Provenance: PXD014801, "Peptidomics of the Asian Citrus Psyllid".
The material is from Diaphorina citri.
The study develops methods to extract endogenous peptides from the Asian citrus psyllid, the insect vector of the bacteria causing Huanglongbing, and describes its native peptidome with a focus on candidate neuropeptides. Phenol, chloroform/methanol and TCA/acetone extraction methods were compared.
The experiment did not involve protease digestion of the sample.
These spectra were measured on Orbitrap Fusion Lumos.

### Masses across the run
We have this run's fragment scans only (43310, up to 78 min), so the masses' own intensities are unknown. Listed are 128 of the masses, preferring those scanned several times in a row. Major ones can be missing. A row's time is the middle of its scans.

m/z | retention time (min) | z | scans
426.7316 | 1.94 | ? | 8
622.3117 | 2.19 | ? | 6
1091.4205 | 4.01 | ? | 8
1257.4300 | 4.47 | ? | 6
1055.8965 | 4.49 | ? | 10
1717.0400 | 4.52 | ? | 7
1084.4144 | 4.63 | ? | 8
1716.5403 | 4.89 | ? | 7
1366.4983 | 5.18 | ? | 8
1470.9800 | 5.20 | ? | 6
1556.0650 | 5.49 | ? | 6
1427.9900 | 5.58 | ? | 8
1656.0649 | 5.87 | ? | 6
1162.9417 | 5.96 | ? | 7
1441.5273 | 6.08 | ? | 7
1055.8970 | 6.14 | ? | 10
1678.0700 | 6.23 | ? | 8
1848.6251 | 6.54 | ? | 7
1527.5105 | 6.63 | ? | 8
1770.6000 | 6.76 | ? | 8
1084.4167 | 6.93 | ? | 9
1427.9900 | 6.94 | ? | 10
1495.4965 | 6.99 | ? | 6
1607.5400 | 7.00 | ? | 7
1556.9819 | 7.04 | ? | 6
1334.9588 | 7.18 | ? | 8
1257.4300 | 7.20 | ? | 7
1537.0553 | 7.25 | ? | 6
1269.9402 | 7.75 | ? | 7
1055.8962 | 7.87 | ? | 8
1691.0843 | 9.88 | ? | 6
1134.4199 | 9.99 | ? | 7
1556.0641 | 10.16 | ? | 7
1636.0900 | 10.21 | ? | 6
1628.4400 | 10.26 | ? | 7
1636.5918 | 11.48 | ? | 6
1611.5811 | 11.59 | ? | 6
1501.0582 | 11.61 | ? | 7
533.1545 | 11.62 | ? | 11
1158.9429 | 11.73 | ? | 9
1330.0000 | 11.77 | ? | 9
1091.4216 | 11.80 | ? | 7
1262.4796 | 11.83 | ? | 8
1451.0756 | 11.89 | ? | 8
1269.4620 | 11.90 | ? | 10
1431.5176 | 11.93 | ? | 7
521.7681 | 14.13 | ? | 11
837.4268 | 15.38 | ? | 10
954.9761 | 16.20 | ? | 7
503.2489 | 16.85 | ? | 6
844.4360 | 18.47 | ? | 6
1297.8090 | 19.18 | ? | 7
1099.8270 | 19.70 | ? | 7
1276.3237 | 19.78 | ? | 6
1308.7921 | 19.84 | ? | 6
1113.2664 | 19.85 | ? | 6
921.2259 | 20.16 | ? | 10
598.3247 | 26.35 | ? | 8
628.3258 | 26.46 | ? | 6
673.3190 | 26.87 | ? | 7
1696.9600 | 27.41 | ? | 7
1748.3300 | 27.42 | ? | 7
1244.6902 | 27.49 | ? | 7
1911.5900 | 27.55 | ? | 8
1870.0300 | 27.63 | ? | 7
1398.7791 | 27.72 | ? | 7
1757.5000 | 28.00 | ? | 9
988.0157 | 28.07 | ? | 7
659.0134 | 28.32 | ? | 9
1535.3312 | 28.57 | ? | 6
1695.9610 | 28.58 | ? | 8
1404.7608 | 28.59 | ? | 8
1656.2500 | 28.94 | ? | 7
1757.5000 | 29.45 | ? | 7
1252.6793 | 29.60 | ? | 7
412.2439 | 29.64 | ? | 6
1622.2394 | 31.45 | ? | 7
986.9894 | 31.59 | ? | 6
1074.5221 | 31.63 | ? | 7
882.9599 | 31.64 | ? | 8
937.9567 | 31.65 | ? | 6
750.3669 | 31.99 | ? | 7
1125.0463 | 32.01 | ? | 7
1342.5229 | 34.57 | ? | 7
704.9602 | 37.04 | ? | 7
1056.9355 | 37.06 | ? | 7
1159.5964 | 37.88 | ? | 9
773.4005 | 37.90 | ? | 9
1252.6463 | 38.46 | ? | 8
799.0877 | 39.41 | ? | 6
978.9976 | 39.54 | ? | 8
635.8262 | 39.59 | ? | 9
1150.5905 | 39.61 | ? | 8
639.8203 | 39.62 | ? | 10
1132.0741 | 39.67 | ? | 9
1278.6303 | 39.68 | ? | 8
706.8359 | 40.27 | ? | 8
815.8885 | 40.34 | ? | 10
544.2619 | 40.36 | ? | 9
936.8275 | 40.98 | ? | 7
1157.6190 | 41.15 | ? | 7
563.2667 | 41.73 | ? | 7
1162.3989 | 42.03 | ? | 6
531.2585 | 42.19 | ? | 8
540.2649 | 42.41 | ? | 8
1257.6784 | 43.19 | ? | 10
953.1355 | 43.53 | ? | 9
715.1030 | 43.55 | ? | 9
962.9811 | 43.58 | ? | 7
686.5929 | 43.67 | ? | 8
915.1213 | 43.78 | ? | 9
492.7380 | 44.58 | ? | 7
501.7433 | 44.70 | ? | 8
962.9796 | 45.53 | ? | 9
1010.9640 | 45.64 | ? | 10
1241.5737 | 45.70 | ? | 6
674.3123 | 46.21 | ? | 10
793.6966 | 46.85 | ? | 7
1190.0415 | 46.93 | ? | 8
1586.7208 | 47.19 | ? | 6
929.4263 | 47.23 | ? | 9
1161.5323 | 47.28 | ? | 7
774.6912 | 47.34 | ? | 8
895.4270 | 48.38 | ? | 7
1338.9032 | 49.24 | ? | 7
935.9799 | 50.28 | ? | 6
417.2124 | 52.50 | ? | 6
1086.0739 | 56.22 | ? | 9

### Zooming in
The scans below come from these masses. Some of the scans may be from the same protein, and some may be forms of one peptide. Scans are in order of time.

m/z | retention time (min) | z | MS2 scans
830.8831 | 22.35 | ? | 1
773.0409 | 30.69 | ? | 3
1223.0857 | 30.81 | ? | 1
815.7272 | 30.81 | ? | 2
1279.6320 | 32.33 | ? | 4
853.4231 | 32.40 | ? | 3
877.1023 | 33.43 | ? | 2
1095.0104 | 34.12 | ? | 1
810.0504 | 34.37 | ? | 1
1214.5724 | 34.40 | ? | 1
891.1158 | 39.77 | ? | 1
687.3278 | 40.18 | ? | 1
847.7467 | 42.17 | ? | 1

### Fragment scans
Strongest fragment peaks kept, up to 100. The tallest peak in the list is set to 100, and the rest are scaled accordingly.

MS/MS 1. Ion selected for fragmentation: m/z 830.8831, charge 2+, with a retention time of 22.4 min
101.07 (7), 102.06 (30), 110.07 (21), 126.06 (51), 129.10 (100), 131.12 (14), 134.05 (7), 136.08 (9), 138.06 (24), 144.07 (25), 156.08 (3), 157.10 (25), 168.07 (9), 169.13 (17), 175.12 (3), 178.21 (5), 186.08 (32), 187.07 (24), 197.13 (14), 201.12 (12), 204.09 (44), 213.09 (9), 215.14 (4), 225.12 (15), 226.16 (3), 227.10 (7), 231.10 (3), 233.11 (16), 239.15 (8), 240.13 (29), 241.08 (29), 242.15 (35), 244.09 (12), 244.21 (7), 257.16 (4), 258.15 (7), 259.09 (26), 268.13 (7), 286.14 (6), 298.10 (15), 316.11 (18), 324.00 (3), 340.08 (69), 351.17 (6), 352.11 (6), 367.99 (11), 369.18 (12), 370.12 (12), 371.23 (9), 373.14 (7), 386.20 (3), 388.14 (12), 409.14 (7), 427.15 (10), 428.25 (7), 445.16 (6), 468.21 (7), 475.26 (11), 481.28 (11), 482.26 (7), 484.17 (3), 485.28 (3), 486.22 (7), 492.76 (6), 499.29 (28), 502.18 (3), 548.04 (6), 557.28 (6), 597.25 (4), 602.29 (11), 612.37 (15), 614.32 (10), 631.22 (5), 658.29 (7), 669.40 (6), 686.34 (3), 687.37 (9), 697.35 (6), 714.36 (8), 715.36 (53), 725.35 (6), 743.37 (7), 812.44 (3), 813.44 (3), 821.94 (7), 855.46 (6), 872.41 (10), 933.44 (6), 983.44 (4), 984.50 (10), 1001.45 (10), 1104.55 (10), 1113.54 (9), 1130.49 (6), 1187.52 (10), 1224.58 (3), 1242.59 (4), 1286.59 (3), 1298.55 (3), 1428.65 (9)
Best candidate: IQKELGGEEEEEGVD - very strong, 99%
Source protein: Lon protease homolog (LOC103517923, A0A1S4ELY5)
Fragment assignments: imm(Q) = 101.07 | imm(E) = 102.06 | y1 = 134.05 | b2-NH3 = 225.12 | y2 = 233.11 | b2 = 242.15 | b4-H2O = 481.28 | b4-NH3 = 482.26 | b9 2+ = 492.76 | b4 = 499.29 | b10 2+ = 557.28 | b5 = 612.37 | b6 = 669.40 | b8 = 855.46 | b9 = 984.50 | b10 = 1113.54 | b11-H2O = 1224.58 | b11 = 1242.59 | b13 = 1428.65

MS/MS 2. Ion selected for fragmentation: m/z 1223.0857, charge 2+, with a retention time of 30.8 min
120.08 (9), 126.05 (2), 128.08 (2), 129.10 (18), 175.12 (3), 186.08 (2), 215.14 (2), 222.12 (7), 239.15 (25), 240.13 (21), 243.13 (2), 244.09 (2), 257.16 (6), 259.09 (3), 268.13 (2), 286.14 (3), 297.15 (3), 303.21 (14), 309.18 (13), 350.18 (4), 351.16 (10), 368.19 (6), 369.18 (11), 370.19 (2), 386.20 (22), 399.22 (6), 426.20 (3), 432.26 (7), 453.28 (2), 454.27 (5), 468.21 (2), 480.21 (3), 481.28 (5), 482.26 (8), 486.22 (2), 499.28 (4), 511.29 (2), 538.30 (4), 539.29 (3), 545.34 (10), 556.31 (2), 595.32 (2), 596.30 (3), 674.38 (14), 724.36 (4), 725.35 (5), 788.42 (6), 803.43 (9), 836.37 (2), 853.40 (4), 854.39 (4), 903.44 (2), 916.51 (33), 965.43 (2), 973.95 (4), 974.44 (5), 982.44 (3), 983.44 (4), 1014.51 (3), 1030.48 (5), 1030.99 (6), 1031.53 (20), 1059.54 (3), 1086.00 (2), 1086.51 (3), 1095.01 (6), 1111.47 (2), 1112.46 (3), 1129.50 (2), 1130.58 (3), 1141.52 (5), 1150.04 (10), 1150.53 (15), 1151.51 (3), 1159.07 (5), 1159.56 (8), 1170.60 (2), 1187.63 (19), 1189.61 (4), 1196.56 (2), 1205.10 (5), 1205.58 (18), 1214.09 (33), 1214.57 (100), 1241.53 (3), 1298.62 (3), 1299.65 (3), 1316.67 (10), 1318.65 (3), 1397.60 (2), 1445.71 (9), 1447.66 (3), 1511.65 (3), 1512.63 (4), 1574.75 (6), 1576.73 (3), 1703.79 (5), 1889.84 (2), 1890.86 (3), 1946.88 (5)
Best candidate: QKELGGEEEEEGVDLEELERK - very strong, 99%
Source protein: Lon protease homolog (LOC103517923, A0A1S4ELY5)
Fragment assignments: y1-H2O = 129.10 | int EL-CO = 215.14 | b2-H2O = 239.15 | b2-NH3 = 240.13 | int EL = 243.13 | int GGE = 244.09 | b2 = 257.16 | int EE = 259.09 | int EGV-H2O = 268.13 | int EGV = 286.14 | y2 = 303.21 | b3-H2O = 368.19 | b3-NH3 = 369.18 | b3 = 386.20 | y3 = 432.26 | b4-H2O = 481.28 | b4-NH3 = 482.26 | b4 = 499.28 | b5-H2O = 538.30 | b5-NH3 = 539.29 | y4 = 545.34 | b5 = 556.31 | b6-H2O = 595.32 | b6-NH3 = 596.30 | y5 = 674.38 | b7-H2O = 724.36 | b7-NH3 = 725.35 | y6 = 803.43 | b8-H2O = 853.40 | b8-NH3 = 854.39 | y7 = 916.51 | y17-NH3 2+ = 965.43 | y17 2+ = 973.95 | b9-H2O = 982.44 | b9-NH3 = 983.44 | y8-NH3 = 1014.51 | y18 2+ = 1030.48 | y18 2+ isotope = 1030.99 | y8 = 1031.53 | y19-H2O 2+ = 1086.00 | y19-NH3 2+ = 1086.51 | y19 2+ = 1095.01 | b10-H2O = 1111.47 | b10-NH3 = 1112.46 | b10 = 1129.50 | b20-NH3 2+ = 1141.52 | b20 2+ = 1150.04 | y20-NH3 2+ = 1150.53 | y20 2+ = 1159.07 | y10-NH3 = 1170.60 | y10 = 1187.63 | prec-H2O 2+ = 1214.09 | prec-NH3 2+ = 1214.57 | b11-NH3 = 1241.53 | y11-NH3 = 1299.65 | y11 = 1316.67 | b13-NH3 = 1397.60 | y12 = 1445.71 | b14-H2O = 1511.65 | b14-NH3 = 1512.63 | y13 = 1574.75 | y14 = 1703.79 | y16 = 1889.84 | y17 = 1946.88

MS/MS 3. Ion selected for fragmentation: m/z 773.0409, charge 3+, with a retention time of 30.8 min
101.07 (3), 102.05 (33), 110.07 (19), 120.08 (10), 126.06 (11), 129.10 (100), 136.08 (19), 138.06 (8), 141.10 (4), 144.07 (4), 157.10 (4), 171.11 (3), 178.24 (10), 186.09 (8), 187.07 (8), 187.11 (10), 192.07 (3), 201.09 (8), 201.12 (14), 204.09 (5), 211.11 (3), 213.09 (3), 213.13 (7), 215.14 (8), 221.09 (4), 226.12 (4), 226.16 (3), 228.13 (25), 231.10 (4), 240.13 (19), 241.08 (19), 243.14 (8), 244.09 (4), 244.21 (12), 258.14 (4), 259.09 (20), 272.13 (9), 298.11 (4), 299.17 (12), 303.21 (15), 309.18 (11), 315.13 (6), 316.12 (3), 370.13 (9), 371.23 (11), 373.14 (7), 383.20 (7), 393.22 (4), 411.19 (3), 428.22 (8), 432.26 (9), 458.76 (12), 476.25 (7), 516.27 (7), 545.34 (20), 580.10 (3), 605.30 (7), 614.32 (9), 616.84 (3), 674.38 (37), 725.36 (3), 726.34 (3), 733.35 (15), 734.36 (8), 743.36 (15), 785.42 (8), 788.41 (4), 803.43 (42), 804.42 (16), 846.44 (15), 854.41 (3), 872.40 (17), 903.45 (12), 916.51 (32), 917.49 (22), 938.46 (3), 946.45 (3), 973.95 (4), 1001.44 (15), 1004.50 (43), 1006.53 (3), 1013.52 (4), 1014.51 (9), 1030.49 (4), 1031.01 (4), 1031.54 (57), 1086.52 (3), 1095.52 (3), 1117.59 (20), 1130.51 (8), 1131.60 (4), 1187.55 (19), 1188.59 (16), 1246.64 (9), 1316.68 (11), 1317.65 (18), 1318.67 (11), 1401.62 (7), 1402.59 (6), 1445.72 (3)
Compared with scan 2, the neutral mass is about 128.06 Da lighter. Shared peaks include scan 2's y5, y6, y7, y8, y11, y12, y17 2+ and y18 2+. Shifted by that mass: scan 2's b3 to 258.14 (b2 here), b4 to 371.23 (b3 here), b10 to 1001.44 (b9 here).
Best candidate: KELGGEEEEEGVDLEELERK - very strong, 99%
Source protein: Lon protease homolog (LOC103517923, A0A1S4ELY5)
Fragment assignments: imm(E) = 102.05 | y1-H2O = 129.10 | int LGG = 228.13 | b2-H2O = 240.13 | b5 2+ = 243.14 | int GGE = 244.09 | b2 = 258.14 | int GVD = 272.13 | int GEE-H2O = 298.11 | y2 = 303.21 | int GEE = 316.12 | b3 = 371.23 | int GGEE = 373.14 | y6-H2O 2+ = 393.22 | y3 = 432.26 | y7 2+ = 458.76 | y8 2+ = 516.27 | y4 = 545.34 | b6 = 614.32 | y5 = 674.38 | b7-H2O = 725.36 | b7-NH3 = 726.34 | b7 = 743.36 | y6-H2O = 785.42 | y6 = 803.43 | b8-H2O = 854.41 | b8 = 872.40 | y7 = 916.51 | y17 2+ = 973.95 | b9 = 1001.44 | y8-H2O = 1013.52 | y8-NH3 = 1014.51 | y18 2+ = 1030.49 | y8 = 1031.54 | y19-NH3 2+ = 1086.52 | y11 = 1316.68 | b13 = 1401.62 | y12 = 1445.72

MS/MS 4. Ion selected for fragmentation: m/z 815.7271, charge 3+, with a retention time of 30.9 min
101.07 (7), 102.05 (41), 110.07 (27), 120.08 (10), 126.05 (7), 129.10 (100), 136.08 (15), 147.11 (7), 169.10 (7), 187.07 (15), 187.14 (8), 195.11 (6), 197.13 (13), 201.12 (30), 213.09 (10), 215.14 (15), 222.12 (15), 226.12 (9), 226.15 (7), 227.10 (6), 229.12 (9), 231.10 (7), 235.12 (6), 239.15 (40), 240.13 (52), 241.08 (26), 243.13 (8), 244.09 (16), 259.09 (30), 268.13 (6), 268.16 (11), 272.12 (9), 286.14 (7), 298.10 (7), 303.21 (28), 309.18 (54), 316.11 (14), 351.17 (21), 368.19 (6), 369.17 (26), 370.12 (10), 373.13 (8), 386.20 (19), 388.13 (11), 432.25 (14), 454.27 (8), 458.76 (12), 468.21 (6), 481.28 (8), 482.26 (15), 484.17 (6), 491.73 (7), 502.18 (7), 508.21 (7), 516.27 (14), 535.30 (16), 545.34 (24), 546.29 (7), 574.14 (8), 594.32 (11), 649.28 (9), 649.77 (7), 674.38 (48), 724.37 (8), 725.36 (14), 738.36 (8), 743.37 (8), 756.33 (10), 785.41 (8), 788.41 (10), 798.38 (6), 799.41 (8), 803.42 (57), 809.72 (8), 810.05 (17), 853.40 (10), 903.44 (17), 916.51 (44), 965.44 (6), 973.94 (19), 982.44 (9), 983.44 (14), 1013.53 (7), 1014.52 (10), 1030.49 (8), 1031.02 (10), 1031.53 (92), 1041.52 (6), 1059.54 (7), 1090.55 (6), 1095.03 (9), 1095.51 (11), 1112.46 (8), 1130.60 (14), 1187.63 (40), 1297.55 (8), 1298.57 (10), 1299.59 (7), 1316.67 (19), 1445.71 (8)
Same neutral mass as scan 2, at another charge and at about the same time. Shared peaks include that scan's y6, y7, y8, y10, y11, y12, y17 2+ and y18 2+.
Best candidate: QKELGGEEEEEGVDLEELERK - very strong, 99%
Source protein: Lon protease homolog (LOC103517923, A0A1S4ELY5)
Fragment assignments: a1 = 101.07 | imm(E) = 102.05 | b2-H2O 2+ = 120.08 | y1-H2O = 129.10 | y1 = 147.11 | int GE = 187.07 | int DL-CO = 201.12 | int EL-CO = 215.14 | int DL = 229.12 | b2-H2O = 239.15 | b2-NH3 = 240.13 | int EL = 243.13 | int GGE = 244.09 | int EGV-H2O = 268.13 | int GVD = 272.12 | int EGV = 286.14 | int GEE-H2O = 298.10 | y2 = 303.21 | int GEE = 316.11 | b3-H2O = 368.19 | b3-NH3 = 369.17 | int EEE-H2O = 370.12 | b3 = 386.20 | int EEE = 388.13 | y3 = 432.25 | y7 2+ = 458.76 | b4-H2O = 481.28 | b4-NH3 = 482.26 | b9-H2O 2+ = 491.73 | y8 2+ = 516.27 | y4 = 545.34 | y10 2+ = 594.32 | b12-H2O 2+ = 649.28 | b12-NH3 2+ = 649.77 | y5 = 674.38 | b7-H2O = 724.37 | b14-H2O 2+ = 756.33 | y6-H2O = 785.41 | y6 = 803.42 | prec-H2O 3+ = 809.72 | prec-NH3 3+ = 810.05 | b8-H2O = 853.40 | y7 = 916.51 | y17-NH3 2+ = 965.44 | y17 2+ = 973.94 | b9-H2O = 982.44 | b9-NH3 = 983.44 | y8-H2O = 1013.53 | y18 2+ = 1030.49 | y8 = 1031.53 | y9 = 1130.60 | y10 = 1187.63 | b12-H2O = 1297.55 | y11 = 1316.67 | y12 = 1445.71

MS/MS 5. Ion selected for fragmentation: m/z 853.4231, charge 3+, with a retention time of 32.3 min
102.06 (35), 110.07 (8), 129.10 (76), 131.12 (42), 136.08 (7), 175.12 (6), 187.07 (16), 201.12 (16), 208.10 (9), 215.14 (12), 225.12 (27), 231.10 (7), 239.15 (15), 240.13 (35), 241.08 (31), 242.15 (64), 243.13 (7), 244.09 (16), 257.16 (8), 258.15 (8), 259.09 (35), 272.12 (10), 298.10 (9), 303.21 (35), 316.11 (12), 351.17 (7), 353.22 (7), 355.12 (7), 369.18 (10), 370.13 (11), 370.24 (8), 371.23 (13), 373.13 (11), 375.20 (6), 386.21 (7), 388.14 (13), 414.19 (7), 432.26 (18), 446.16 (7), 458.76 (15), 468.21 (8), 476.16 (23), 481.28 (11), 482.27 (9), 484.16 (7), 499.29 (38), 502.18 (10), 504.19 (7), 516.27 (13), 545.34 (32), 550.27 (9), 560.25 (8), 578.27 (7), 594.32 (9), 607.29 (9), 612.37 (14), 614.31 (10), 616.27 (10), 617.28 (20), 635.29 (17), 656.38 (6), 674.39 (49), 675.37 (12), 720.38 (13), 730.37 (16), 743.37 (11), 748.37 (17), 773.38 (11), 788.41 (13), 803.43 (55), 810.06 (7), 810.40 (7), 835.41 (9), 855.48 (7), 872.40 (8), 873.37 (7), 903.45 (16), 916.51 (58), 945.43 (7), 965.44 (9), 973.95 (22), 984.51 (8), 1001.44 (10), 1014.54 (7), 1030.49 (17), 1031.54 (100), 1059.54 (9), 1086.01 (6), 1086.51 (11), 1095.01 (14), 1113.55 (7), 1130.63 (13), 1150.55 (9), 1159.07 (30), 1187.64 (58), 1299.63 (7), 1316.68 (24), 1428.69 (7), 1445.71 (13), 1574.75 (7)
Compared with scan 4, the neutral mass is about 113.09 Da heavier. The peaks in common include scan 4's y8, y8 2+, y10, y10 2+, y11, y12, y17 2+ and y18 2+. Shifted by that mass: that scan's b3 to 499.29 (b4 here).
Best candidate: IQKELGGEEEEEGVDLEELERK - very strong, 99%
Source protein: Lon protease homolog (LOC103517923, A0A1S4ELY5)
Fragment assignments: imm(E) = 102.06 | y1-H2O = 129.10 | int GE = 187.07 | b2-NH3 = 225.12 | int EE-CO = 231.10 | int KE-H2O = 240.13 | int EE-H2O = 241.08 | b2 = 242.15 | int GGE = 244.09 | int QK = 257.16 | int KE = 258.15 | int EE = 259.09 | int GVD = 272.12 | int GEE-H2O = 298.10 | y2 = 303.21 | int GEE = 316.11 | b3-NH3 = 353.22 | int EEE-H2O = 370.13 | b3 = 370.24 | int KEL = 371.23 | int QKE = 386.21 | int EEE = 388.14 | y3 = 432.26 | y7 2+ = 458.76 | b4-H2O = 481.28 | b4-NH3 = 482.27 | b4 = 499.29 | y8 2+ = 516.27 | y4 = 545.34 | y10 2+ = 594.32 | b5 = 612.37 | y5-H2O = 656.38 | y5 = 674.39 | y6 = 803.43 | y7 = 916.51 | y16 2+ = 945.43 | y17-NH3 2+ = 965.44 | y17 2+ = 973.95 | b9 = 984.51 | y18 2+ = 1030.49 | y8 = 1031.54 | y19-H2O 2+ = 1086.01 | y19-H2O 2+ isotope = 1086.51 | y19 2+ = 1095.01 | b10 = 1113.55 | y20-NH3 2+ = 1150.55 | y20 2+ = 1159.07 | y10 = 1187.64 | y11-NH3 = 1299.63 | y11 = 1316.68 | y12-NH3 = 1428.69 | y12 = 1445.71 | y13 = 1574.75

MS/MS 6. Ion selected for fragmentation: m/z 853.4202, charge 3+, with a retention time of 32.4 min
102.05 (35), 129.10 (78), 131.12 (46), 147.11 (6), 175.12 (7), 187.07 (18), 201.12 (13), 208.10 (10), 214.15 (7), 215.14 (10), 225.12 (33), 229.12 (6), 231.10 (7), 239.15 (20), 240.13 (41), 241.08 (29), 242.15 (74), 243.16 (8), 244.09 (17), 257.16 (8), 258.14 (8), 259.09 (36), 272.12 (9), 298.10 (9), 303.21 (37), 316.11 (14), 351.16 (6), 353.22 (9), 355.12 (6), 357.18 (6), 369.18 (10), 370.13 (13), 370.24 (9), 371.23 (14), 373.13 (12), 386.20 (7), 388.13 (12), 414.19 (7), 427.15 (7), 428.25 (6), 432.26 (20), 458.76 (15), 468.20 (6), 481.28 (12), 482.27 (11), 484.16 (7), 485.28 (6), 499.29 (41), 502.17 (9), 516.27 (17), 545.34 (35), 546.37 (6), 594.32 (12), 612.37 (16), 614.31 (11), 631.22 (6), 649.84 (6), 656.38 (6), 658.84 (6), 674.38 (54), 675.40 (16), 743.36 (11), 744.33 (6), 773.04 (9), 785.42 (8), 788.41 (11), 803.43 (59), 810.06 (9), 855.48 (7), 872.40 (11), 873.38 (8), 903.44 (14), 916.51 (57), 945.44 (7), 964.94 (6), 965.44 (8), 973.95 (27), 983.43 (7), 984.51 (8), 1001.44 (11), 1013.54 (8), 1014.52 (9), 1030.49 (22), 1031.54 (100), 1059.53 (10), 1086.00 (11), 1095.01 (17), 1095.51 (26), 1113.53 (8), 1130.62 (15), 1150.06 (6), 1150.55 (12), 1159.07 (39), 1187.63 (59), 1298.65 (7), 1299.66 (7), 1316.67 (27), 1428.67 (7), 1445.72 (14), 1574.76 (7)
Same precursor as scan 5 and at about the same time. Recurring here: that scan's y11, y12, y13, y16 2+, y17 2+, y18 2+, y19 2+ and y20 2+.
Best candidate: IQKELGGEEEEEGVDLEELERK - very strong, 99%
Source protein: Lon protease homolog (LOC103517923, A0A1S4ELY5)
Fragment assignments: imm(E) = 102.05 | y1-H2O = 129.10 | y1 = 147.11 | int GE = 187.07 | int DL-CO = 201.12 | a2 = 214.15 | b2-NH3 = 225.12 | int DL = 229.12 | int EE-CO = 231.10 | int KE-H2O = 240.13 | int EE-H2O = 241.08 | b2 = 242.15 | int GGE = 244.09 | int QK = 257.16 | int KE = 258.14 | int EE = 259.09 | int GVD = 272.12 | int GEE-H2O = 298.10 | y2 = 303.21 | int GEE = 316.11 | b3-NH3 = 353.22 | int ELGG = 357.18 | b3 = 370.24 | int KEL = 371.23 | int GGEE = 373.13 | int QKE = 386.20 | int EEE = 388.13 | y3 = 432.26 | y7 2+ = 458.76 | b4-H2O = 481.28 | b4-NH3 = 482.27 | b4 = 499.29 | y8 2+ = 516.27 | y4 = 545.34 | y10 2+ = 594.32 | b5 = 612.37 | y11-H2O 2+ = 649.84 | y5-H2O = 656.38 | y11 2+ = 658.84 | y5 = 674.38 | y20 3+ = 773.04 | y6-H2O = 785.42 | y6 = 803.43 | y7 = 916.51 | y16 2+ = 945.44 | y17-H2O 2+ = 964.94 | y17-NH3 2+ = 965.44 | y17 2+ = 973.95 | b9 = 984.51 | y8-H2O = 1013.54 | y8-NH3 = 1014.52 | y18 2+ = 1030.49 | y8 = 1031.54 | y19-H2O 2+ = 1086.00 | y19 2+ = 1095.01 | y19 2+ isotope = 1095.51 | b10 = 1113.53 | y9 = 1130.62 | y20-H2O 2+ = 1150.06 | y20-NH3 2+ = 1150.55 | y20 2+ = 1159.07 | y10 = 1187.63 | y11-H2O = 1298.65 | y11-NH3 = 1299.66 | y11 = 1316.67 | b13 = 1428.67 | y12 = 1445.72 | y13 = 1574.76

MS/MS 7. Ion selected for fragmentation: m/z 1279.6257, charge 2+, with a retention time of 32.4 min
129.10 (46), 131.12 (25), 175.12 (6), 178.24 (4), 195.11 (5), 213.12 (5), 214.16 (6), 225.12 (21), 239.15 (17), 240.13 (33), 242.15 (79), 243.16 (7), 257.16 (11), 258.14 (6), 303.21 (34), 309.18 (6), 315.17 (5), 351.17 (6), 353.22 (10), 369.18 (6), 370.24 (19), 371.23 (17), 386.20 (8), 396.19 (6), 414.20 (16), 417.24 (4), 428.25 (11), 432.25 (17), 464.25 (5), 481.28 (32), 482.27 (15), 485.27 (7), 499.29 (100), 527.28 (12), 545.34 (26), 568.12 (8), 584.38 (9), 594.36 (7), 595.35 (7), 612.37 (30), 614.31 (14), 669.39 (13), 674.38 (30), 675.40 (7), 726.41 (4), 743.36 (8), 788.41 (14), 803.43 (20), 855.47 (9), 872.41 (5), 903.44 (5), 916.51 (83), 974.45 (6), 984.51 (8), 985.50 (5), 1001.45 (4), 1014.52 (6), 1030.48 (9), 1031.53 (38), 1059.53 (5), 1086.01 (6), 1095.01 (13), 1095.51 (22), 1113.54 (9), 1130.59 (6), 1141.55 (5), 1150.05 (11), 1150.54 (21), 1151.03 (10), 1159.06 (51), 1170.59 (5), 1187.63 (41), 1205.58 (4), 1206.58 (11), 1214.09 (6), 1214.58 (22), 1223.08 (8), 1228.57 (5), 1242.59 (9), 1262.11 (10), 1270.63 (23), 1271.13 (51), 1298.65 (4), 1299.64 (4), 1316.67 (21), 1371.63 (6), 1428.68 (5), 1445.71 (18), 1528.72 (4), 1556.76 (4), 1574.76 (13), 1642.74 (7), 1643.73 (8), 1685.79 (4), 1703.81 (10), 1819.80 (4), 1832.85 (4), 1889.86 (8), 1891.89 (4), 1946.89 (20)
Same neutral mass as scan 6, at another charge and at about the same time. The peaks in common include scan 6's y8, y10, y11, y12, y13, y18 2+, y19 2+ and y20 2+.
Best candidate: IQKELGGEEEEEGVDLEELERK - very strong, 99%
Source protein: Lon protease homolog (LOC103517923, A0A1S4ELY5)
Fragment assignments: y1-H2O = 129.10 | a2 = 214.16 | b2-NH3 = 225.12 | int KE-H2O = 240.13 | b2 = 242.15 | int QK = 257.16 | int KE = 258.14 | y2 = 303.21 | b3-NH3 = 353.22 | b3 = 370.24 | int KEL = 371.23 | int QKE = 386.20 | int KELG = 428.25 | y3 = 432.25 | b4-H2O = 481.28 | b4-NH3 = 482.27 | b4 = 499.29 | y4 = 545.34 | b5-H2O = 594.36 | b5-NH3 = 595.35 | b5 = 612.37 | b6 = 669.39 | y5 = 674.38 | b7 = 726.41 | y6 = 803.43 | b8 = 855.47 | y7 = 916.51 | b9 = 984.51 | y8-NH3 = 1014.52 | y18 2+ = 1030.48 | y8 = 1031.53 | y19-H2O 2+ = 1086.01 | y19 2+ = 1095.01 | y19 2+ isotope = 1095.51 | b10 = 1113.54 | y9 = 1130.59 | y20-H2O 2+ = 1150.05 | y20-NH3 2+ = 1150.54 | y20 2+ = 1159.06 | y10-NH3 = 1170.59 | y10 = 1187.63 | b21 2+ = 1206.58 | y21-H2O 2+ = 1214.09 | y21-NH3 2+ = 1214.58 | y21 2+ = 1223.08 | b11 = 1242.59 | prec-H2O 2+ = 1270.63 | prec-NH3 2+ = 1271.13 | y11-H2O = 1298.65 | y11-NH3 = 1299.64 | y11 = 1316.67 | b12 = 1371.63 | y12 = 1445.71 | y13-H2O = 1556.76 | y13 = 1574.76 | b15 = 1642.74 | y14-H2O = 1685.79 | y14 = 1703.81 | y15 = 1832.85 | y16 = 1889.86 | y17 = 1946.89

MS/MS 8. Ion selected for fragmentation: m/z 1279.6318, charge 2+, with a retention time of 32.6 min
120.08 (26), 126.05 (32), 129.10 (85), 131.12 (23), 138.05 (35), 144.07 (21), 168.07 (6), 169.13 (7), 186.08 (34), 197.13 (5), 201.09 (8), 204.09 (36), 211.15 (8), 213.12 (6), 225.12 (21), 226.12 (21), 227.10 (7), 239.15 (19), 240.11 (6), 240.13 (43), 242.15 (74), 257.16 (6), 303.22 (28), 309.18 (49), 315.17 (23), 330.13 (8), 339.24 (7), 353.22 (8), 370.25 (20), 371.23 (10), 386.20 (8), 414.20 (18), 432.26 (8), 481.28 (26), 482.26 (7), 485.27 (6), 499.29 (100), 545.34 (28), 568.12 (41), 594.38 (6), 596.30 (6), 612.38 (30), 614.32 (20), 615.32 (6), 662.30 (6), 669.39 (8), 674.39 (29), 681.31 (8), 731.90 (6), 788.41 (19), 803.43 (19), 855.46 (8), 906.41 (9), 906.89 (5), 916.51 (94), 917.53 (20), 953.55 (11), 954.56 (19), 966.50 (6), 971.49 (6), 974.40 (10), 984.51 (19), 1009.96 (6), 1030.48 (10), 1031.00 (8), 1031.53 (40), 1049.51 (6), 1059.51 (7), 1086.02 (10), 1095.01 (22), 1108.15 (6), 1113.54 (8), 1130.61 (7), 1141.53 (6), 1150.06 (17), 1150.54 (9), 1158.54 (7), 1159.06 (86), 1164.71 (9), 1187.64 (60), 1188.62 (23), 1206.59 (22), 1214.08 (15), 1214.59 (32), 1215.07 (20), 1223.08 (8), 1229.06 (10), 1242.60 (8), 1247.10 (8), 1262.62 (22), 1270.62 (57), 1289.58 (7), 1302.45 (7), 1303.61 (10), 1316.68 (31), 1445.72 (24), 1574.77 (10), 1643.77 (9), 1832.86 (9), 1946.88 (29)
Same neutral mass as scan 5, at another charge and at about the same time. The peaks in common include scan 5's y8, y10, y11, y12, y13, y18 2+, y19 2+ and y20 2+.
Best candidate: IQKELGGEEEEEGVDLEELERK - very strong, 99%
Source protein: Lon protease homolog (LOC103517923, A0A1S4ELY5)
Fragment assignments: y1-H2O = 129.10 | b2-NH3 = 225.12 | b2 = 242.15 | int QK = 257.16 | y2 = 303.22 | b3-NH3 = 353.22 | b3 = 370.25 | int KEL = 371.23 | int QKE = 386.20 | y3 = 432.26 | b4-H2O = 481.28 | b4-NH3 = 482.26 | b4 = 499.29 | y4 = 545.34 | b5-H2O = 594.38 | b5 = 612.38 | b6 = 669.39 | y5 = 674.39 | y6 = 803.43 | b8 = 855.46 | y7 = 916.51 | b9-H2O = 966.50 | b9 = 984.51 | y18 2+ = 1030.48 | y8 = 1031.53 | y19-H2O 2+ = 1086.02 | y19 2+ = 1095.01 | b10 = 1113.54 | y9 = 1130.61 | y20-H2O 2+ = 1150.06 | y20-NH3 2+ = 1150.54 | y20 2+ = 1159.06 | y10 = 1187.64 | b21 2+ = 1206.59 | y21-H2O 2+ = 1214.08 | y21-NH3 2+ = 1214.59 | y21 2+ = 1223.08 | b11 = 1242.60 | prec-H2O 2+ = 1270.62 | y11 = 1316.68 | y12 = 1445.72 | y13 = 1574.77 | y15 = 1832.86 | y17 = 1946.88

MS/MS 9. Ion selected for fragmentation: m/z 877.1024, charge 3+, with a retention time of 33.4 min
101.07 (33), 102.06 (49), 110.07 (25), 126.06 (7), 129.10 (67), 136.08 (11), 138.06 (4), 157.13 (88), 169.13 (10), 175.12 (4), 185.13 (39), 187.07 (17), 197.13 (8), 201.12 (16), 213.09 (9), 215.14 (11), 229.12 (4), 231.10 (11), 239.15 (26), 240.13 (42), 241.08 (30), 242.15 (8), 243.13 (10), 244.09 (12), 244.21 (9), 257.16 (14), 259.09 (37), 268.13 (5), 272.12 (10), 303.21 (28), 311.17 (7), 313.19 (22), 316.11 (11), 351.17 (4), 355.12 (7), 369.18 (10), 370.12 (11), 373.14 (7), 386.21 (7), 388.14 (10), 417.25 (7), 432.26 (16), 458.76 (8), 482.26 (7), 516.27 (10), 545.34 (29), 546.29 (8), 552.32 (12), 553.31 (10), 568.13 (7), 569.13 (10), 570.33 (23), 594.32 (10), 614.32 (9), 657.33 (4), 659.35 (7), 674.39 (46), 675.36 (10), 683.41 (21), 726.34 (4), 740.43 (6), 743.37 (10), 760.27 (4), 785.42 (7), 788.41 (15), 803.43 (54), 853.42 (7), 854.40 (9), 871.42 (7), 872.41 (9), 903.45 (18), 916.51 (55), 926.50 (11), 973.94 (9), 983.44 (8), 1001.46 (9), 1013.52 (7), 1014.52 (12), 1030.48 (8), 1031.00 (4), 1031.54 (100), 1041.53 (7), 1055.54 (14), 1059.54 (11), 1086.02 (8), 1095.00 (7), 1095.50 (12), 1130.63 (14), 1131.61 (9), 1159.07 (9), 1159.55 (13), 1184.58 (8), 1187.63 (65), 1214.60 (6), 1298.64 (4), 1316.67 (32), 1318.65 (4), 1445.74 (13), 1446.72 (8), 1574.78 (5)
Relative to scan 8, this peptide measures about 71.04 Da heavier. Shared peaks include scan 8's y6, y7, y8, y10, y11, y18 2+, y19 2+ and y20 2+. Moved by the same mass: that scan's b2 to 313.19 (b3 here), b4 to 570.33 (b5 here), b5 to 683.41 (b6 here), b6 to 740.43 (b7 here), b8 to 926.50 (b9 here).
Best candidate: AIQKELGGEEEEEGVDLEELERK - very strong, 99%
Source protein: Lon protease homolog (LOC103517923, A0A1S4ELY5)
Fragment assignments: imm(Q) = 101.07 | imm(E) = 102.06 | y1-H2O = 129.10 | a2 = 157.13 | b2 = 185.13 | int GE = 187.07 | int DL-CO = 201.12 | int EL-CO = 215.14 | int DL = 229.12 | int EE-CO = 231.10 | int EE-H2O = 241.08 | int IQ = 242.15 | int EL = 243.13 | int GGE = 244.09 | int QK = 257.16 | int EE = 259.09 | int GVD = 272.12 | y2 = 303.21 | b3 = 313.19 | int GEE = 316.11 | int EEE-H2O = 370.12 | int GGEE = 373.14 | int QKE = 386.21 | int EEE = 388.14 | y3 = 432.26 | y7 2+ = 458.76 | y8 2+ = 516.27 | y4 = 545.34 | b5-H2O = 552.32 | b5 = 570.33 | y10 2+ = 594.32 | y5 = 674.39 | b6 = 683.41 | b7 = 740.43 | y6-H2O = 785.42 | y6 = 803.43 | y22 3+ = 853.42 | prec-NH3 3+ = 871.42 | y7 = 916.51 | b9 = 926.50 | y17 2+ = 973.94 | y8-H2O = 1013.52 | y8-NH3 = 1014.52 | y18 2+ = 1030.48 | y8 = 1031.54 | b10 = 1055.54 | y19-H2O 2+ = 1086.02 | y19 2+ = 1095.00 | y19 2+ isotope = 1095.50 | y20 2+ = 1159.07 | b11 = 1184.58 | y10 = 1187.63 | y11 = 1316.67

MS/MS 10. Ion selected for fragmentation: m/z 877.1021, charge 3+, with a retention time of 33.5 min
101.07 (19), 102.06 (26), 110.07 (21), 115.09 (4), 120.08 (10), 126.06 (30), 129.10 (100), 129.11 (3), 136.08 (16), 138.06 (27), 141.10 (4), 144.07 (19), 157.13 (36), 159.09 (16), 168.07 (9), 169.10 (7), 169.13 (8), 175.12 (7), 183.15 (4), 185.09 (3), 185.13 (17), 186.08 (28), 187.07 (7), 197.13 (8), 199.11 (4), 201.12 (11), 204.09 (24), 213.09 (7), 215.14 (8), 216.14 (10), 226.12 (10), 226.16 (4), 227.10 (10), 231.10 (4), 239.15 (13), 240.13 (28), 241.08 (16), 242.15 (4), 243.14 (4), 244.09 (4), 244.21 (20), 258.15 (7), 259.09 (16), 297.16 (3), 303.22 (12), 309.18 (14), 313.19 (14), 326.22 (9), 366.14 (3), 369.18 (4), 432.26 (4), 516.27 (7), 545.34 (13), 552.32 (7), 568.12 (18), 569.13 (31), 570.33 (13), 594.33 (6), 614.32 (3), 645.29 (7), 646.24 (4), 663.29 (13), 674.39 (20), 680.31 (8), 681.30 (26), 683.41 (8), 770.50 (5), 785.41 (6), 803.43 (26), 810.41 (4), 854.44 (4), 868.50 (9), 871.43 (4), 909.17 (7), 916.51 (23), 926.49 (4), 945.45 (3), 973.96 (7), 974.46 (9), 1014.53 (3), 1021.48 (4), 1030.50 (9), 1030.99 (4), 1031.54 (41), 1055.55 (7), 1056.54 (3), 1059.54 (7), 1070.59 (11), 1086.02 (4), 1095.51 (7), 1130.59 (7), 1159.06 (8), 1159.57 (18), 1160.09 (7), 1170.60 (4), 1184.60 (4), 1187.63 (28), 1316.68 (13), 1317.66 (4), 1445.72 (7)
The same precursor as scan 9 and at about the same time. Recurring here: scan 9's y7, y8, y8 2+, y10, y11, y17 2+, y18 2+ and y20 2+.
Best candidate: AIQKELGGEEEEEGVDLEELERK - very strong, 99%
Source protein: Lon protease homolog (LOC103517923, A0A1S4ELY5)
Fragment assignments: imm(Q) = 101.07 | imm(E) = 102.06 | y1-H2O = 129.10 | imm(R) = 129.11 | a2 = 157.13 | b2 = 185.13 | int GGE = 244.09 | y2 = 303.22 | b3 = 313.19 | y3 = 432.26 | y8 2+ = 516.27 | y4 = 545.34 | b5-H2O = 552.32 | b5 = 570.33 | y5 = 674.39 | b6 = 683.41 | y6-H2O = 785.41 | y6 = 803.43 | prec-NH3 3+ = 871.43 | y7 = 916.51 | b9 = 926.49 | y16 2+ = 945.45 | y17 2+ = 973.96 | y17 2+ isotope = 974.46 | y8-NH3 = 1014.53 | y18-H2O 2+ = 1021.48 | y18 2+ = 1030.50 | y8 = 1031.54 | b10 = 1055.55 | y19-H2O 2+ = 1086.02 | y20 2+ = 1159.06 | y20 2+ isotope = 1159.57 | y10-NH3 = 1170.60 | b11 = 1184.60 | y10 = 1187.63 | y11 = 1316.68 | y12 = 1445.72

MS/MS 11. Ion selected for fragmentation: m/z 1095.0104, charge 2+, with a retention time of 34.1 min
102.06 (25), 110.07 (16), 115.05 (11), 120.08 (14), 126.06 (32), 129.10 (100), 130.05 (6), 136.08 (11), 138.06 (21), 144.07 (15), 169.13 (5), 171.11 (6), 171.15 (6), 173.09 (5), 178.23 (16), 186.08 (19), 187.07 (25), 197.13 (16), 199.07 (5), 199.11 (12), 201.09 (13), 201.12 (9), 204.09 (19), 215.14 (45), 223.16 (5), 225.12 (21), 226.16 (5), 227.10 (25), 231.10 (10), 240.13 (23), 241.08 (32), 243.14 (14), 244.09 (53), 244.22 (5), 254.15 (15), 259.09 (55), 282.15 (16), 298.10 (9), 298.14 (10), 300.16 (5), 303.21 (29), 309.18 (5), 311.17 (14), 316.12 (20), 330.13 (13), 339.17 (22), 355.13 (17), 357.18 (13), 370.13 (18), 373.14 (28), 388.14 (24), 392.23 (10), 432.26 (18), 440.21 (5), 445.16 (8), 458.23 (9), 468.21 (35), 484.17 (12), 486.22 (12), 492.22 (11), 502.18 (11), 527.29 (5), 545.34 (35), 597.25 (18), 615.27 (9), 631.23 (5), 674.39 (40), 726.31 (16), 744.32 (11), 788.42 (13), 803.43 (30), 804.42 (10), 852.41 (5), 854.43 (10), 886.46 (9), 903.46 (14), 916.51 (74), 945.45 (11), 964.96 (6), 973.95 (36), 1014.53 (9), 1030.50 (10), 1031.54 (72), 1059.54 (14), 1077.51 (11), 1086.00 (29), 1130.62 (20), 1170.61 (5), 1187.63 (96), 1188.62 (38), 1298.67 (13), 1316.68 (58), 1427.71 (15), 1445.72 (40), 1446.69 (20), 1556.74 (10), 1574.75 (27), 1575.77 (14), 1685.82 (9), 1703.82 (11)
Against scan 3, the neutral mass is about 128.09 Da lighter. The peaks in common include scan 3's y5, y6, y7, y8, y11, y12, y17 2+ and y18 2+. Shifted by that mass: scan 3's b3 to 243.14 (b2 here), b6 to 486.22 (b5 here), b7 to 615.27 (b6 here).
Best candidate: ELGGEEEEEGVDLEELERK - very strong, 99%
Source protein: Lon protease homolog (LOC103517923, A0A1S4ELY5)
Fragment assignments: a1 = 102.06 | int GG = 115.05 | y1-H2O = 129.10 | int LG = 171.11 | int GE = 187.07 | a2 = 215.14 | b2-H2O = 225.12 | int EE-CO = 231.10 | int EE-H2O = 241.08 | b2 = 243.14 | int GGE = 244.09 | int EE = 259.09 | b3-H2O = 282.15 | int GEE-H2O = 298.10 | b3 = 300.16 | y2 = 303.21 | int GEE = 316.12 | b4-H2O = 339.17 | b4 = 357.18 | int EEE-H2O = 370.13 | int GGEE = 373.14 | int EEE = 388.14 | y3 = 432.26 | int GEEE = 445.16 | a5 = 458.23 | b5-H2O = 468.21 | b5 = 486.22 | y4 = 545.34 | b6-H2O = 597.25 | b6 = 615.27 | y5 = 674.39 | b7-H2O = 726.31 | b7 = 744.32 | y6 = 803.43 | y14 2+ = 852.41 | y7 = 916.51 | y16 2+ = 945.45 | y17-H2O 2+ = 964.96 | y17 2+ = 973.95 | y8-NH3 = 1014.53 | y18 2+ = 1030.50 | y8 = 1031.54 | prec-H2O 2+ = 1086.00 | y9 = 1130.62 | y10-NH3 = 1170.61 | y10 = 1187.63 | y11-H2O = 1298.67 | y11 = 1316.68 | y12-H2O = 1427.71 | y12 = 1445.72 | y13-H2O = 1556.74 | y13 = 1574.75 | y14-H2O = 1685.82 | y14 = 1703.82

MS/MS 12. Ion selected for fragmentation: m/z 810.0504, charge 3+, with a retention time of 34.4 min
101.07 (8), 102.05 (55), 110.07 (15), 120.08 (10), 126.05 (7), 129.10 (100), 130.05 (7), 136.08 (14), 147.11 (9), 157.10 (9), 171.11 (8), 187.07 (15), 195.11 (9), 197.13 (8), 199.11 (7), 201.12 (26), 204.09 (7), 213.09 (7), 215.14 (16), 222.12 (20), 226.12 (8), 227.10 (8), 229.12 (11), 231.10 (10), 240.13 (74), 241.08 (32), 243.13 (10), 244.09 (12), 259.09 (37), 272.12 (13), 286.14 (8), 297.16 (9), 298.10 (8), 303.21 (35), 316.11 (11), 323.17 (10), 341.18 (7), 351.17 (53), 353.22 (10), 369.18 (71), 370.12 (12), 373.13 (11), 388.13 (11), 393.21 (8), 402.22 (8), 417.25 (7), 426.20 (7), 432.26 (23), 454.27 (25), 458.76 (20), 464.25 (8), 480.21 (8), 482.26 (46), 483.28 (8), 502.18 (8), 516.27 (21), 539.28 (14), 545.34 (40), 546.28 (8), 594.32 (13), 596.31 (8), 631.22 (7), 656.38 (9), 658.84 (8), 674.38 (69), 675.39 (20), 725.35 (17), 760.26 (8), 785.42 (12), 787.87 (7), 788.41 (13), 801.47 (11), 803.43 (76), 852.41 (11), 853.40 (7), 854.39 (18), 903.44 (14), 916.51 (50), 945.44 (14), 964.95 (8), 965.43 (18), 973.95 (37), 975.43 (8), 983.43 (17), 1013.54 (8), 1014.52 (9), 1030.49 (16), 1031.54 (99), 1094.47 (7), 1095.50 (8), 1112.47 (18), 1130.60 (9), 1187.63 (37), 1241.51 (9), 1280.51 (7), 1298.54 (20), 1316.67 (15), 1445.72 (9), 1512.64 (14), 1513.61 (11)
Compared with scan 2, this peptide measures about 17.03 Da lighter. Shared peaks include that scan's y6, y7, y8, y10, y11, y12, y17 2+ and y18 2+. Moved by the same mass: scan 2's b2 to 240.13, b3 to 369.18, b4 to 482.26, b5 to 539.28, b10 to 1112.47.
Best candidate: (pyro)-QKELGGEEEEEGVDLEELERK - very strong, 99%
Source protein: Lon protease homolog (LOC103517923, A0A1S4ELY5)
Fragment assignments: imm(Q) = 101.07 | imm(E) = 102.05 | y1-H2O = 129.10 | y1 = 147.11 | int GV = 157.10 | int LG = 171.11 | int GE = 187.07 | int DL-CO = 201.12 | int EL-CO = 215.14 | b2-H2O = 222.12 | int DL = 229.12 | int EE-CO = 231.10 | b2 = 240.13 | int EE-H2O = 241.08 | int EL = 243.13 | int GGE = 244.09 | int EE = 259.09 | int GVD = 272.12 | int EGV = 286.14 | int GEE-H2O = 298.10 | y2 = 303.21 | int GEE = 316.11 | a3 = 341.18 | b3-H2O = 351.17 | b3 = 369.18 | int EEE-H2O = 370.12 | int GGEE = 373.13 | int EEE = 388.13 | y6-H2O 2+ = 393.21 | y6 2+ = 402.22 | y3 = 432.26 | a4 = 454.27 | y7 2+ = 458.76 | b4-H2O = 464.25 | b4 = 482.26 | y8 2+ = 516.27 | b5 = 539.28 | y4 = 545.34 | y10 2+ = 594.32 | b6 = 596.31 | y5-H2O = 656.38 | y11 2+ = 658.84 | y5 = 674.38 | b7 = 725.35 | y6-H2O = 785.42 | y13 2+ = 787.87 | y6 = 803.43 | y14 2+ = 852.41 | b8 = 854.39 | y7 = 916.51 | y16 2+ = 945.44 | b9-H2O = 965.43 | y17 2+ = 973.95 | b9 = 983.43 | y8-H2O = 1013.54 | y8-NH3 = 1014.52 | y18 2+ = 1030.49 | y8 = 1031.54 | b10-H2O = 1094.47 | b10 = 1112.47 | y9 = 1130.60 | y10 = 1187.63 | b11 = 1241.51 | b12-H2O = 1280.51 | b12 = 1298.54 | y11 = 1316.67 | y12 = 1445.72 | b14 = 1512.64

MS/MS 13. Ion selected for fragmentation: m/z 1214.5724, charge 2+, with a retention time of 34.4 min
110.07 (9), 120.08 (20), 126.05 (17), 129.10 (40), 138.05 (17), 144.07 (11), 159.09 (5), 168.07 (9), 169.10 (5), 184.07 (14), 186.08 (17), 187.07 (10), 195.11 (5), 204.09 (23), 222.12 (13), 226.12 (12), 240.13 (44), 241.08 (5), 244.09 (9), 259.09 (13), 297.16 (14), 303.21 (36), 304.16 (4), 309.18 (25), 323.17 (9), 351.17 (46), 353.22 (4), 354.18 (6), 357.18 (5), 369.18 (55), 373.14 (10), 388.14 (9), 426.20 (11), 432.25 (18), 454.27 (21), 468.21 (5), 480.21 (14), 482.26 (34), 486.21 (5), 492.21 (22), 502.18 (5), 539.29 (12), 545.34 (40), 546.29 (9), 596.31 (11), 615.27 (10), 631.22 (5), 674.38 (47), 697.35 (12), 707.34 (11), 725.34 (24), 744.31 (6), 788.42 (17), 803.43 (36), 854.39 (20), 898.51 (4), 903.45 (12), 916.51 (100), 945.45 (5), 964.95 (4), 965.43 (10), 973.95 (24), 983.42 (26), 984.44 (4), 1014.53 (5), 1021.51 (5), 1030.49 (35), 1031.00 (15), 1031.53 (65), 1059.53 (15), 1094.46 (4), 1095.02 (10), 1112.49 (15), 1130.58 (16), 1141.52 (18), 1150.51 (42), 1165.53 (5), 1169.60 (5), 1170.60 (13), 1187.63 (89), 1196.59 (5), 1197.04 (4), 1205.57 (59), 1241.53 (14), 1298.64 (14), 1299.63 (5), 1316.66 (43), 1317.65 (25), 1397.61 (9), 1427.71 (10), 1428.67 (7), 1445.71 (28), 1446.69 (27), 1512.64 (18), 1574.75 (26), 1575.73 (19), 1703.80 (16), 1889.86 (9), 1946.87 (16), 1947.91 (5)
The same neutral mass as scan 12, at another charge and at about the same time. The peaks in common include that scan's y8, y9, y10, y11, y12, y16 2+, y17 2+ and y18 2+.
Best candidate: (pyro)-QKELGGEEEEEGVDLEELERK - very strong, 99%
Source protein: Lon protease homolog (LOC103517923, A0A1S4ELY5)
Fragment assignments: y1-H2O = 129.10 | int GE = 187.07 | b2-H2O = 222.12 | b2 = 240.13 | int EE-H2O = 241.08 | int GGE = 244.09 | int EE = 259.09 | y2 = 303.21 | b3-H2O = 351.17 | int ELGG = 357.18 | b3 = 369.18 | int GGEE = 373.14 | int EEE = 388.14 | y3 = 432.25 | a4 = 454.27 | b4 = 482.26 | b5 = 539.29 | y4 = 545.34 | b6 = 596.31 | y5 = 674.38 | a7 = 697.35 | b7-H2O = 707.34 | b7 = 725.34 | y6 = 803.43 | b8 = 854.39 | y7-H2O = 898.51 | y7 = 916.51 | y16 2+ = 945.45 | y17-H2O 2+ = 964.95 | b9-H2O = 965.43 | y17 2+ = 973.95 | b9 = 983.42 | y8-NH3 = 1014.53 | y18 2+ = 1030.49 | y8 = 1031.53 | b10-H2O = 1094.46 | y19 2+ = 1095.02 | b10 = 1112.49 | y9 = 1130.58 | b20 2+ = 1141.52 | y10-H2O = 1169.60 | y10-NH3 = 1170.60 | y10 = 1187.63 | prec-H2O 2+ = 1205.57 | b11 = 1241.53 | y11-H2O = 1298.64 | y11-NH3 = 1299.63 | y11 = 1316.66 | b13 = 1397.61 | y12-H2O = 1427.71 | y12-NH3 = 1428.67 | y12 = 1445.71 | b14 = 1512.64 | y13 = 1574.75 | y14 = 1703.80 | y16 = 1889.86 | y17 = 1946.87

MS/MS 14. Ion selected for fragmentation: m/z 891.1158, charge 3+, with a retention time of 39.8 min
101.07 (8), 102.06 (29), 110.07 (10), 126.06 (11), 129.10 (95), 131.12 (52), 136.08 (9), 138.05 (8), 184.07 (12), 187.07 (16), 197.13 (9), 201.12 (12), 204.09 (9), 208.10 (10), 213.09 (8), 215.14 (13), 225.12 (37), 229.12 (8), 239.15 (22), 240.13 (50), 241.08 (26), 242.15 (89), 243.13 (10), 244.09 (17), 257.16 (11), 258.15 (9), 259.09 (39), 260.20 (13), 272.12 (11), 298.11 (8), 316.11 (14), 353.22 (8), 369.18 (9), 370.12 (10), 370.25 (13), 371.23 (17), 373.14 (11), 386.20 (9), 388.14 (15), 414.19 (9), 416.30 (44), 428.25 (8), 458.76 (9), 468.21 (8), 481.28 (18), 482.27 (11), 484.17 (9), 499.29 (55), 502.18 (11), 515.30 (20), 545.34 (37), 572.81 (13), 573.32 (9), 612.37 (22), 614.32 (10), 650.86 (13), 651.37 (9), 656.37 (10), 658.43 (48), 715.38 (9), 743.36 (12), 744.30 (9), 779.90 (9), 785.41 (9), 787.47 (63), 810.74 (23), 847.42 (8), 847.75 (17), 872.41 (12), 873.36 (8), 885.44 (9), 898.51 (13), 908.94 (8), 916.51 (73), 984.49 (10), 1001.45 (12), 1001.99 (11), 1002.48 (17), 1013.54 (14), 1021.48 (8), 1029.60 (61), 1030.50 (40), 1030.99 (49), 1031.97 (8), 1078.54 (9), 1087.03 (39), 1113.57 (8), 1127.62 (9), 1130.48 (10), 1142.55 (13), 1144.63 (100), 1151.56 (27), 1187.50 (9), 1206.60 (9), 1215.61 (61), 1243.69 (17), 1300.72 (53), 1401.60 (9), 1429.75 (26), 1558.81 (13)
Against scan 8, this peptide measures about 113.08 Da heavier. Shared peaks include that scan's b2, b3, b4, b5 and b9. Shifted by that mass: scan 8's y2 to 416.30 (y3 here), y3 to 545.34 (y4 here), y4 to 658.43 (y5 here), y5 to 787.47 (y6 here), y6 to 916.51 (y7 here).
Best candidate: IQKELGGEEEEEGVDLEELERKI - very strong, 99%
Source protein: Lon protease homolog (LOC103517923, A0A1S4ELY5)
Fragment assignments: imm(Q) = 101.07 | imm(E) = 102.06 | int GE = 187.07 | int DL-CO = 201.12 | b2-NH3 = 225.12 | int DL = 229.12 | int KE-H2O = 240.13 | int EE-H2O = 241.08 | b2 = 242.15 | int GGE = 244.09 | int QK = 257.16 | int KE = 258.15 | int EE = 259.09 | y2 = 260.20 | int GVD = 272.12 | int GEE-H2O = 298.11 | int GEE = 316.11 | b3-NH3 = 353.22 | int EEE-H2O = 370.12 | b3 = 370.25 | int KEL = 371.23 | int GGEE = 373.14 | int QKE = 386.20 | int EEE = 388.14 | y3 = 416.30 | int KELG = 428.25 | y7 2+ = 458.76 | b4-H2O = 481.28 | b4-NH3 = 482.27 | b4 = 499.29 | y8 2+ = 515.30 | y4 = 545.34 | y9 2+ = 572.81 | b5 = 612.37 | y11 2+ = 650.86 | y5 = 658.43 | y12 2+ = 715.38 | y13 2+ = 779.90 | y6 = 787.47 | y21 3+ = 810.74 | prec-NH3 3+ = 885.44 | y7-H2O = 898.51 | y15 2+ = 908.94 | y7 = 916.51 | b9 = 984.49 | y17 2+ = 1001.99 | y18-H2O 2+ = 1021.48 | y8 = 1029.60 | y18 2+ = 1030.50 | y19 2+ = 1087.03 | y20-H2O 2+ = 1142.55 | y9 = 1144.63 | y20 2+ = 1151.56 | y21-H2O 2+ = 1206.60 | y21 2+ = 1215.61 | y10 = 1243.69 | y11 = 1300.72 | y12 = 1429.75 | y13 = 1558.81

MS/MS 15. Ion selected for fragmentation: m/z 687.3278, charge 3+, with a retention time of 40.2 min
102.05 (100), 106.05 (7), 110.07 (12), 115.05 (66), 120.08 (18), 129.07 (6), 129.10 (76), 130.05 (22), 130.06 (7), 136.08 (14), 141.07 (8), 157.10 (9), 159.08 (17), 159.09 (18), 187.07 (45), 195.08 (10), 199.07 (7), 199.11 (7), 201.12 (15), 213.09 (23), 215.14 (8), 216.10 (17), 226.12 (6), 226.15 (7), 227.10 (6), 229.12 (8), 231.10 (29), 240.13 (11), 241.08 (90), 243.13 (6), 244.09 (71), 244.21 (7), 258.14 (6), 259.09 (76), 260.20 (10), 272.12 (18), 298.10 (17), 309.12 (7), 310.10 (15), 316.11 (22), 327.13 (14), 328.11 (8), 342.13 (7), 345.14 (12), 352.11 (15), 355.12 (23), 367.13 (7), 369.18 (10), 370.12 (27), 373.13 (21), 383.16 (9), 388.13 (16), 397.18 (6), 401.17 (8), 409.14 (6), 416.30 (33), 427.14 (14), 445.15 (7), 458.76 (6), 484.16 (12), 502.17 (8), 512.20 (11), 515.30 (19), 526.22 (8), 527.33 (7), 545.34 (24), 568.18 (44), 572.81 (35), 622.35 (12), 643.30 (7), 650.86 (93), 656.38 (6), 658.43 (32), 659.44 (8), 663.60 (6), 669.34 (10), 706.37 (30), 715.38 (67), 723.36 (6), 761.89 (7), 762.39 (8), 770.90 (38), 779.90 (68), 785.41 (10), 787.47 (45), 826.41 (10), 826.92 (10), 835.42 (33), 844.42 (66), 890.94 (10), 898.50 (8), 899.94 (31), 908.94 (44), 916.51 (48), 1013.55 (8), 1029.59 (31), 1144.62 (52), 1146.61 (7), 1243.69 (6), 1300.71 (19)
Compared with scan 14, this peptide measures about 611.36 Da lighter. Recurring here: scan 14's y9, y9 2+, y10, y11, y11 2+, y12 2+, y13 2+ and y15 2+. Moved by the same mass: that scan's b9 to 373.13 (b4 here).
Best candidate: GGEEEEEGVDLEELERKI - very strong, 99%
Source protein: Lon protease homolog (LOC103517923, A0A1S4ELY5)
Fragment assignments: imm(E) = 102.05 | b2 = 115.05 | int GV-CO = 129.10 | int GV = 157.10 | int GE-CO = 159.08 | int GE = 187.07 | int DL-CO = 201.12 | int LE-CO = 215.14 | a3 = 216.10 | int DL = 229.12 | int EE-CO = 231.10 | int EE-H2O = 241.08 | int LE = 243.13 | b3 = 244.09 | int EE = 259.09 | y2 = 260.20 | int GVD = 272.12 | int GEE-H2O = 298.10 | int GEE = 316.11 | b4-H2O = 355.12 | int EEE-H2O = 370.12 | b4 = 373.13 | int EEE = 388.13 | int EGVD = 401.17 | y3 = 416.30 | int GEEE = 445.15 | y7 2+ = 458.76 | b5-H2O = 484.16 | y8 2+ = 515.30 | y4-H2O = 527.33 | y4 = 545.34 | y9 2+ = 572.81 | y10 2+ = 622.35 | y11 2+ = 650.86 | y5 = 658.43 | y12-H2O 2+ = 706.37 | y12 2+ = 715.38 | y13-H2O 2+ = 770.90 | y13 2+ = 779.90 | y6 = 787.47 | y14-H2O 2+ = 835.42 | y14 2+ = 844.42 | y7-H2O = 898.50 | y15-H2O 2+ = 899.94 | y15 2+ = 908.94 | y7 = 916.51 | y8 = 1029.59 | y9 = 1144.62 | y10 = 1243.69 | y11 = 1300.71

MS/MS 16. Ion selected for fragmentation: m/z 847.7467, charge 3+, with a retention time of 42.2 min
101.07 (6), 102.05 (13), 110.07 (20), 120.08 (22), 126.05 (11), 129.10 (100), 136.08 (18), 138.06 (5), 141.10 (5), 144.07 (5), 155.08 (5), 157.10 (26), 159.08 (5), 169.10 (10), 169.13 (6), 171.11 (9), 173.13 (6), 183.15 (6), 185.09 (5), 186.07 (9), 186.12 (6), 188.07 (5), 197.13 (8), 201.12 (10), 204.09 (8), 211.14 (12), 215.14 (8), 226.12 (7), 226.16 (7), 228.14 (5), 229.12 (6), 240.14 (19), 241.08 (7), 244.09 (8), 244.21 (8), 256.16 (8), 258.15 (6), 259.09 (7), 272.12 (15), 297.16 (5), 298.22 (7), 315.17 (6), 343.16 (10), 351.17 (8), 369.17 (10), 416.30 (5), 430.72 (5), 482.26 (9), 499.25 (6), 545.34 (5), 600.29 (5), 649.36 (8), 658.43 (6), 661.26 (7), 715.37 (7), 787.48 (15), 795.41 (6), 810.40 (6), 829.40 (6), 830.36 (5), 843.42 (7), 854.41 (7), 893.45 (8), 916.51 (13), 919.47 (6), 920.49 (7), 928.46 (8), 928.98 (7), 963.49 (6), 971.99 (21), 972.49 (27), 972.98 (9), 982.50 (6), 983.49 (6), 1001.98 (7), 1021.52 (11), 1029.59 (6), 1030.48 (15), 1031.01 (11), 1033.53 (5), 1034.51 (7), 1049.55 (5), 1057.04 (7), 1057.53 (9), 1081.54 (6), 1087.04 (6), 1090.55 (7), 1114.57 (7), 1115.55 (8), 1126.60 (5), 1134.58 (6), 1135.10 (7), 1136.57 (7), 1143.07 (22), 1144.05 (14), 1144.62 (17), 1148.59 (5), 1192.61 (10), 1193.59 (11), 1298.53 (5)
Against scan 13, this peptide measures about 113.09 Da heavier. Shared peaks include that scan's b2, b3 and b4. Shifted by that mass: scan 13's y2 to 416.30 (y3 here), y3 to 545.34 (y4 here), y4 to 658.43 (y5 here), y5 to 787.48 (y6 here), y6 to 916.51 (y7 here).
Best candidate: (pyro)-QKELGGEEEEEGVDLEELERKI - very strong, 99%
Source protein: Lon protease homolog (LOC103517923, A0A1S4ELY5)
Fragment assignments: imm(Q) = 101.07 | imm(E) = 102.05 | b3 2+ = 185.09 | b2 = 240.14 | b3-H2O = 351.17 | b3 = 369.17 | y3 = 416.30 | b4 = 482.26 | y4 = 545.34 | y5 = 658.43 | y12 2+ = 715.37 | y6 = 787.48 | y7 = 916.51 | y17 2+ = 1001.98 | y8 = 1029.59 | y18 2+ = 1030.48 | y19 2+ = 1087.04 | y9-H2O = 1126.60 | y9 = 1144.62 | b12 = 1298.53

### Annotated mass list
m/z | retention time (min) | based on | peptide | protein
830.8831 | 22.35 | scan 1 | IQKELGGEEEEEGVD | Lon protease homolog (A0A1S4ELY5)
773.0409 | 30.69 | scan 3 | KELGGEEEEEGVDLEELERK | Lon protease homolog (A0A1S4ELY5)
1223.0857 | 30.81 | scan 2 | QKELGGEEEEEGVDLEELERK | Lon protease homolog (A0A1S4ELY5)
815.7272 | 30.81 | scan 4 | QKELGGEEEEEGVDLEELERK | Lon protease homolog (A0A1S4ELY5)
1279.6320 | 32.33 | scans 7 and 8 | IQKELGGEEEEEGVDLEELERK | Lon protease homolog (A0A1S4ELY5)
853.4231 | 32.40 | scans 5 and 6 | IQKELGGEEEEEGVDLEELERK | Lon protease homolog (A0A1S4ELY5)
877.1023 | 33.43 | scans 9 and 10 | AIQKELGGEEEEEGVDLEELERK | Lon protease homolog (A0A1S4ELY5)
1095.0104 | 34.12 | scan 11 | ELGGEEEEEGVDLEELERK | Lon protease homolog (A0A1S4ELY5)
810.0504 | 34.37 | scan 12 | (pyro)-QKELGGEEEEEGVDLEELERK | Lon protease homolog (A0A1S4ELY5)
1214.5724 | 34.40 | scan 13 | (pyro)-QKELGGEEEEEGVDLEELERK | Lon protease homolog (A0A1S4ELY5)
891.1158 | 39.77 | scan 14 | IQKELGGEEEEEGVDLEELERKI | Lon protease homolog (A0A1S4ELY5)
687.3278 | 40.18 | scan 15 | GGEEEEEGVDLEELERKI | Lon protease homolog (A0A1S4ELY5)
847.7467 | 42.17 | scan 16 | (pyro)-QKELGGEEEEEGVDLEELERKI | Lon protease homolog (A0A1S4ELY5)

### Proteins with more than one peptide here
- Scans 1, 2, 3, 4, 5, 6, 7, 8, 9, 10, 11, 12, 13, 14, 15 and 16: 9 peptides of Lon protease homolog (LOC103517923, A0A1S4ELY5). These scans cover residues 121-144 of its 665 residues.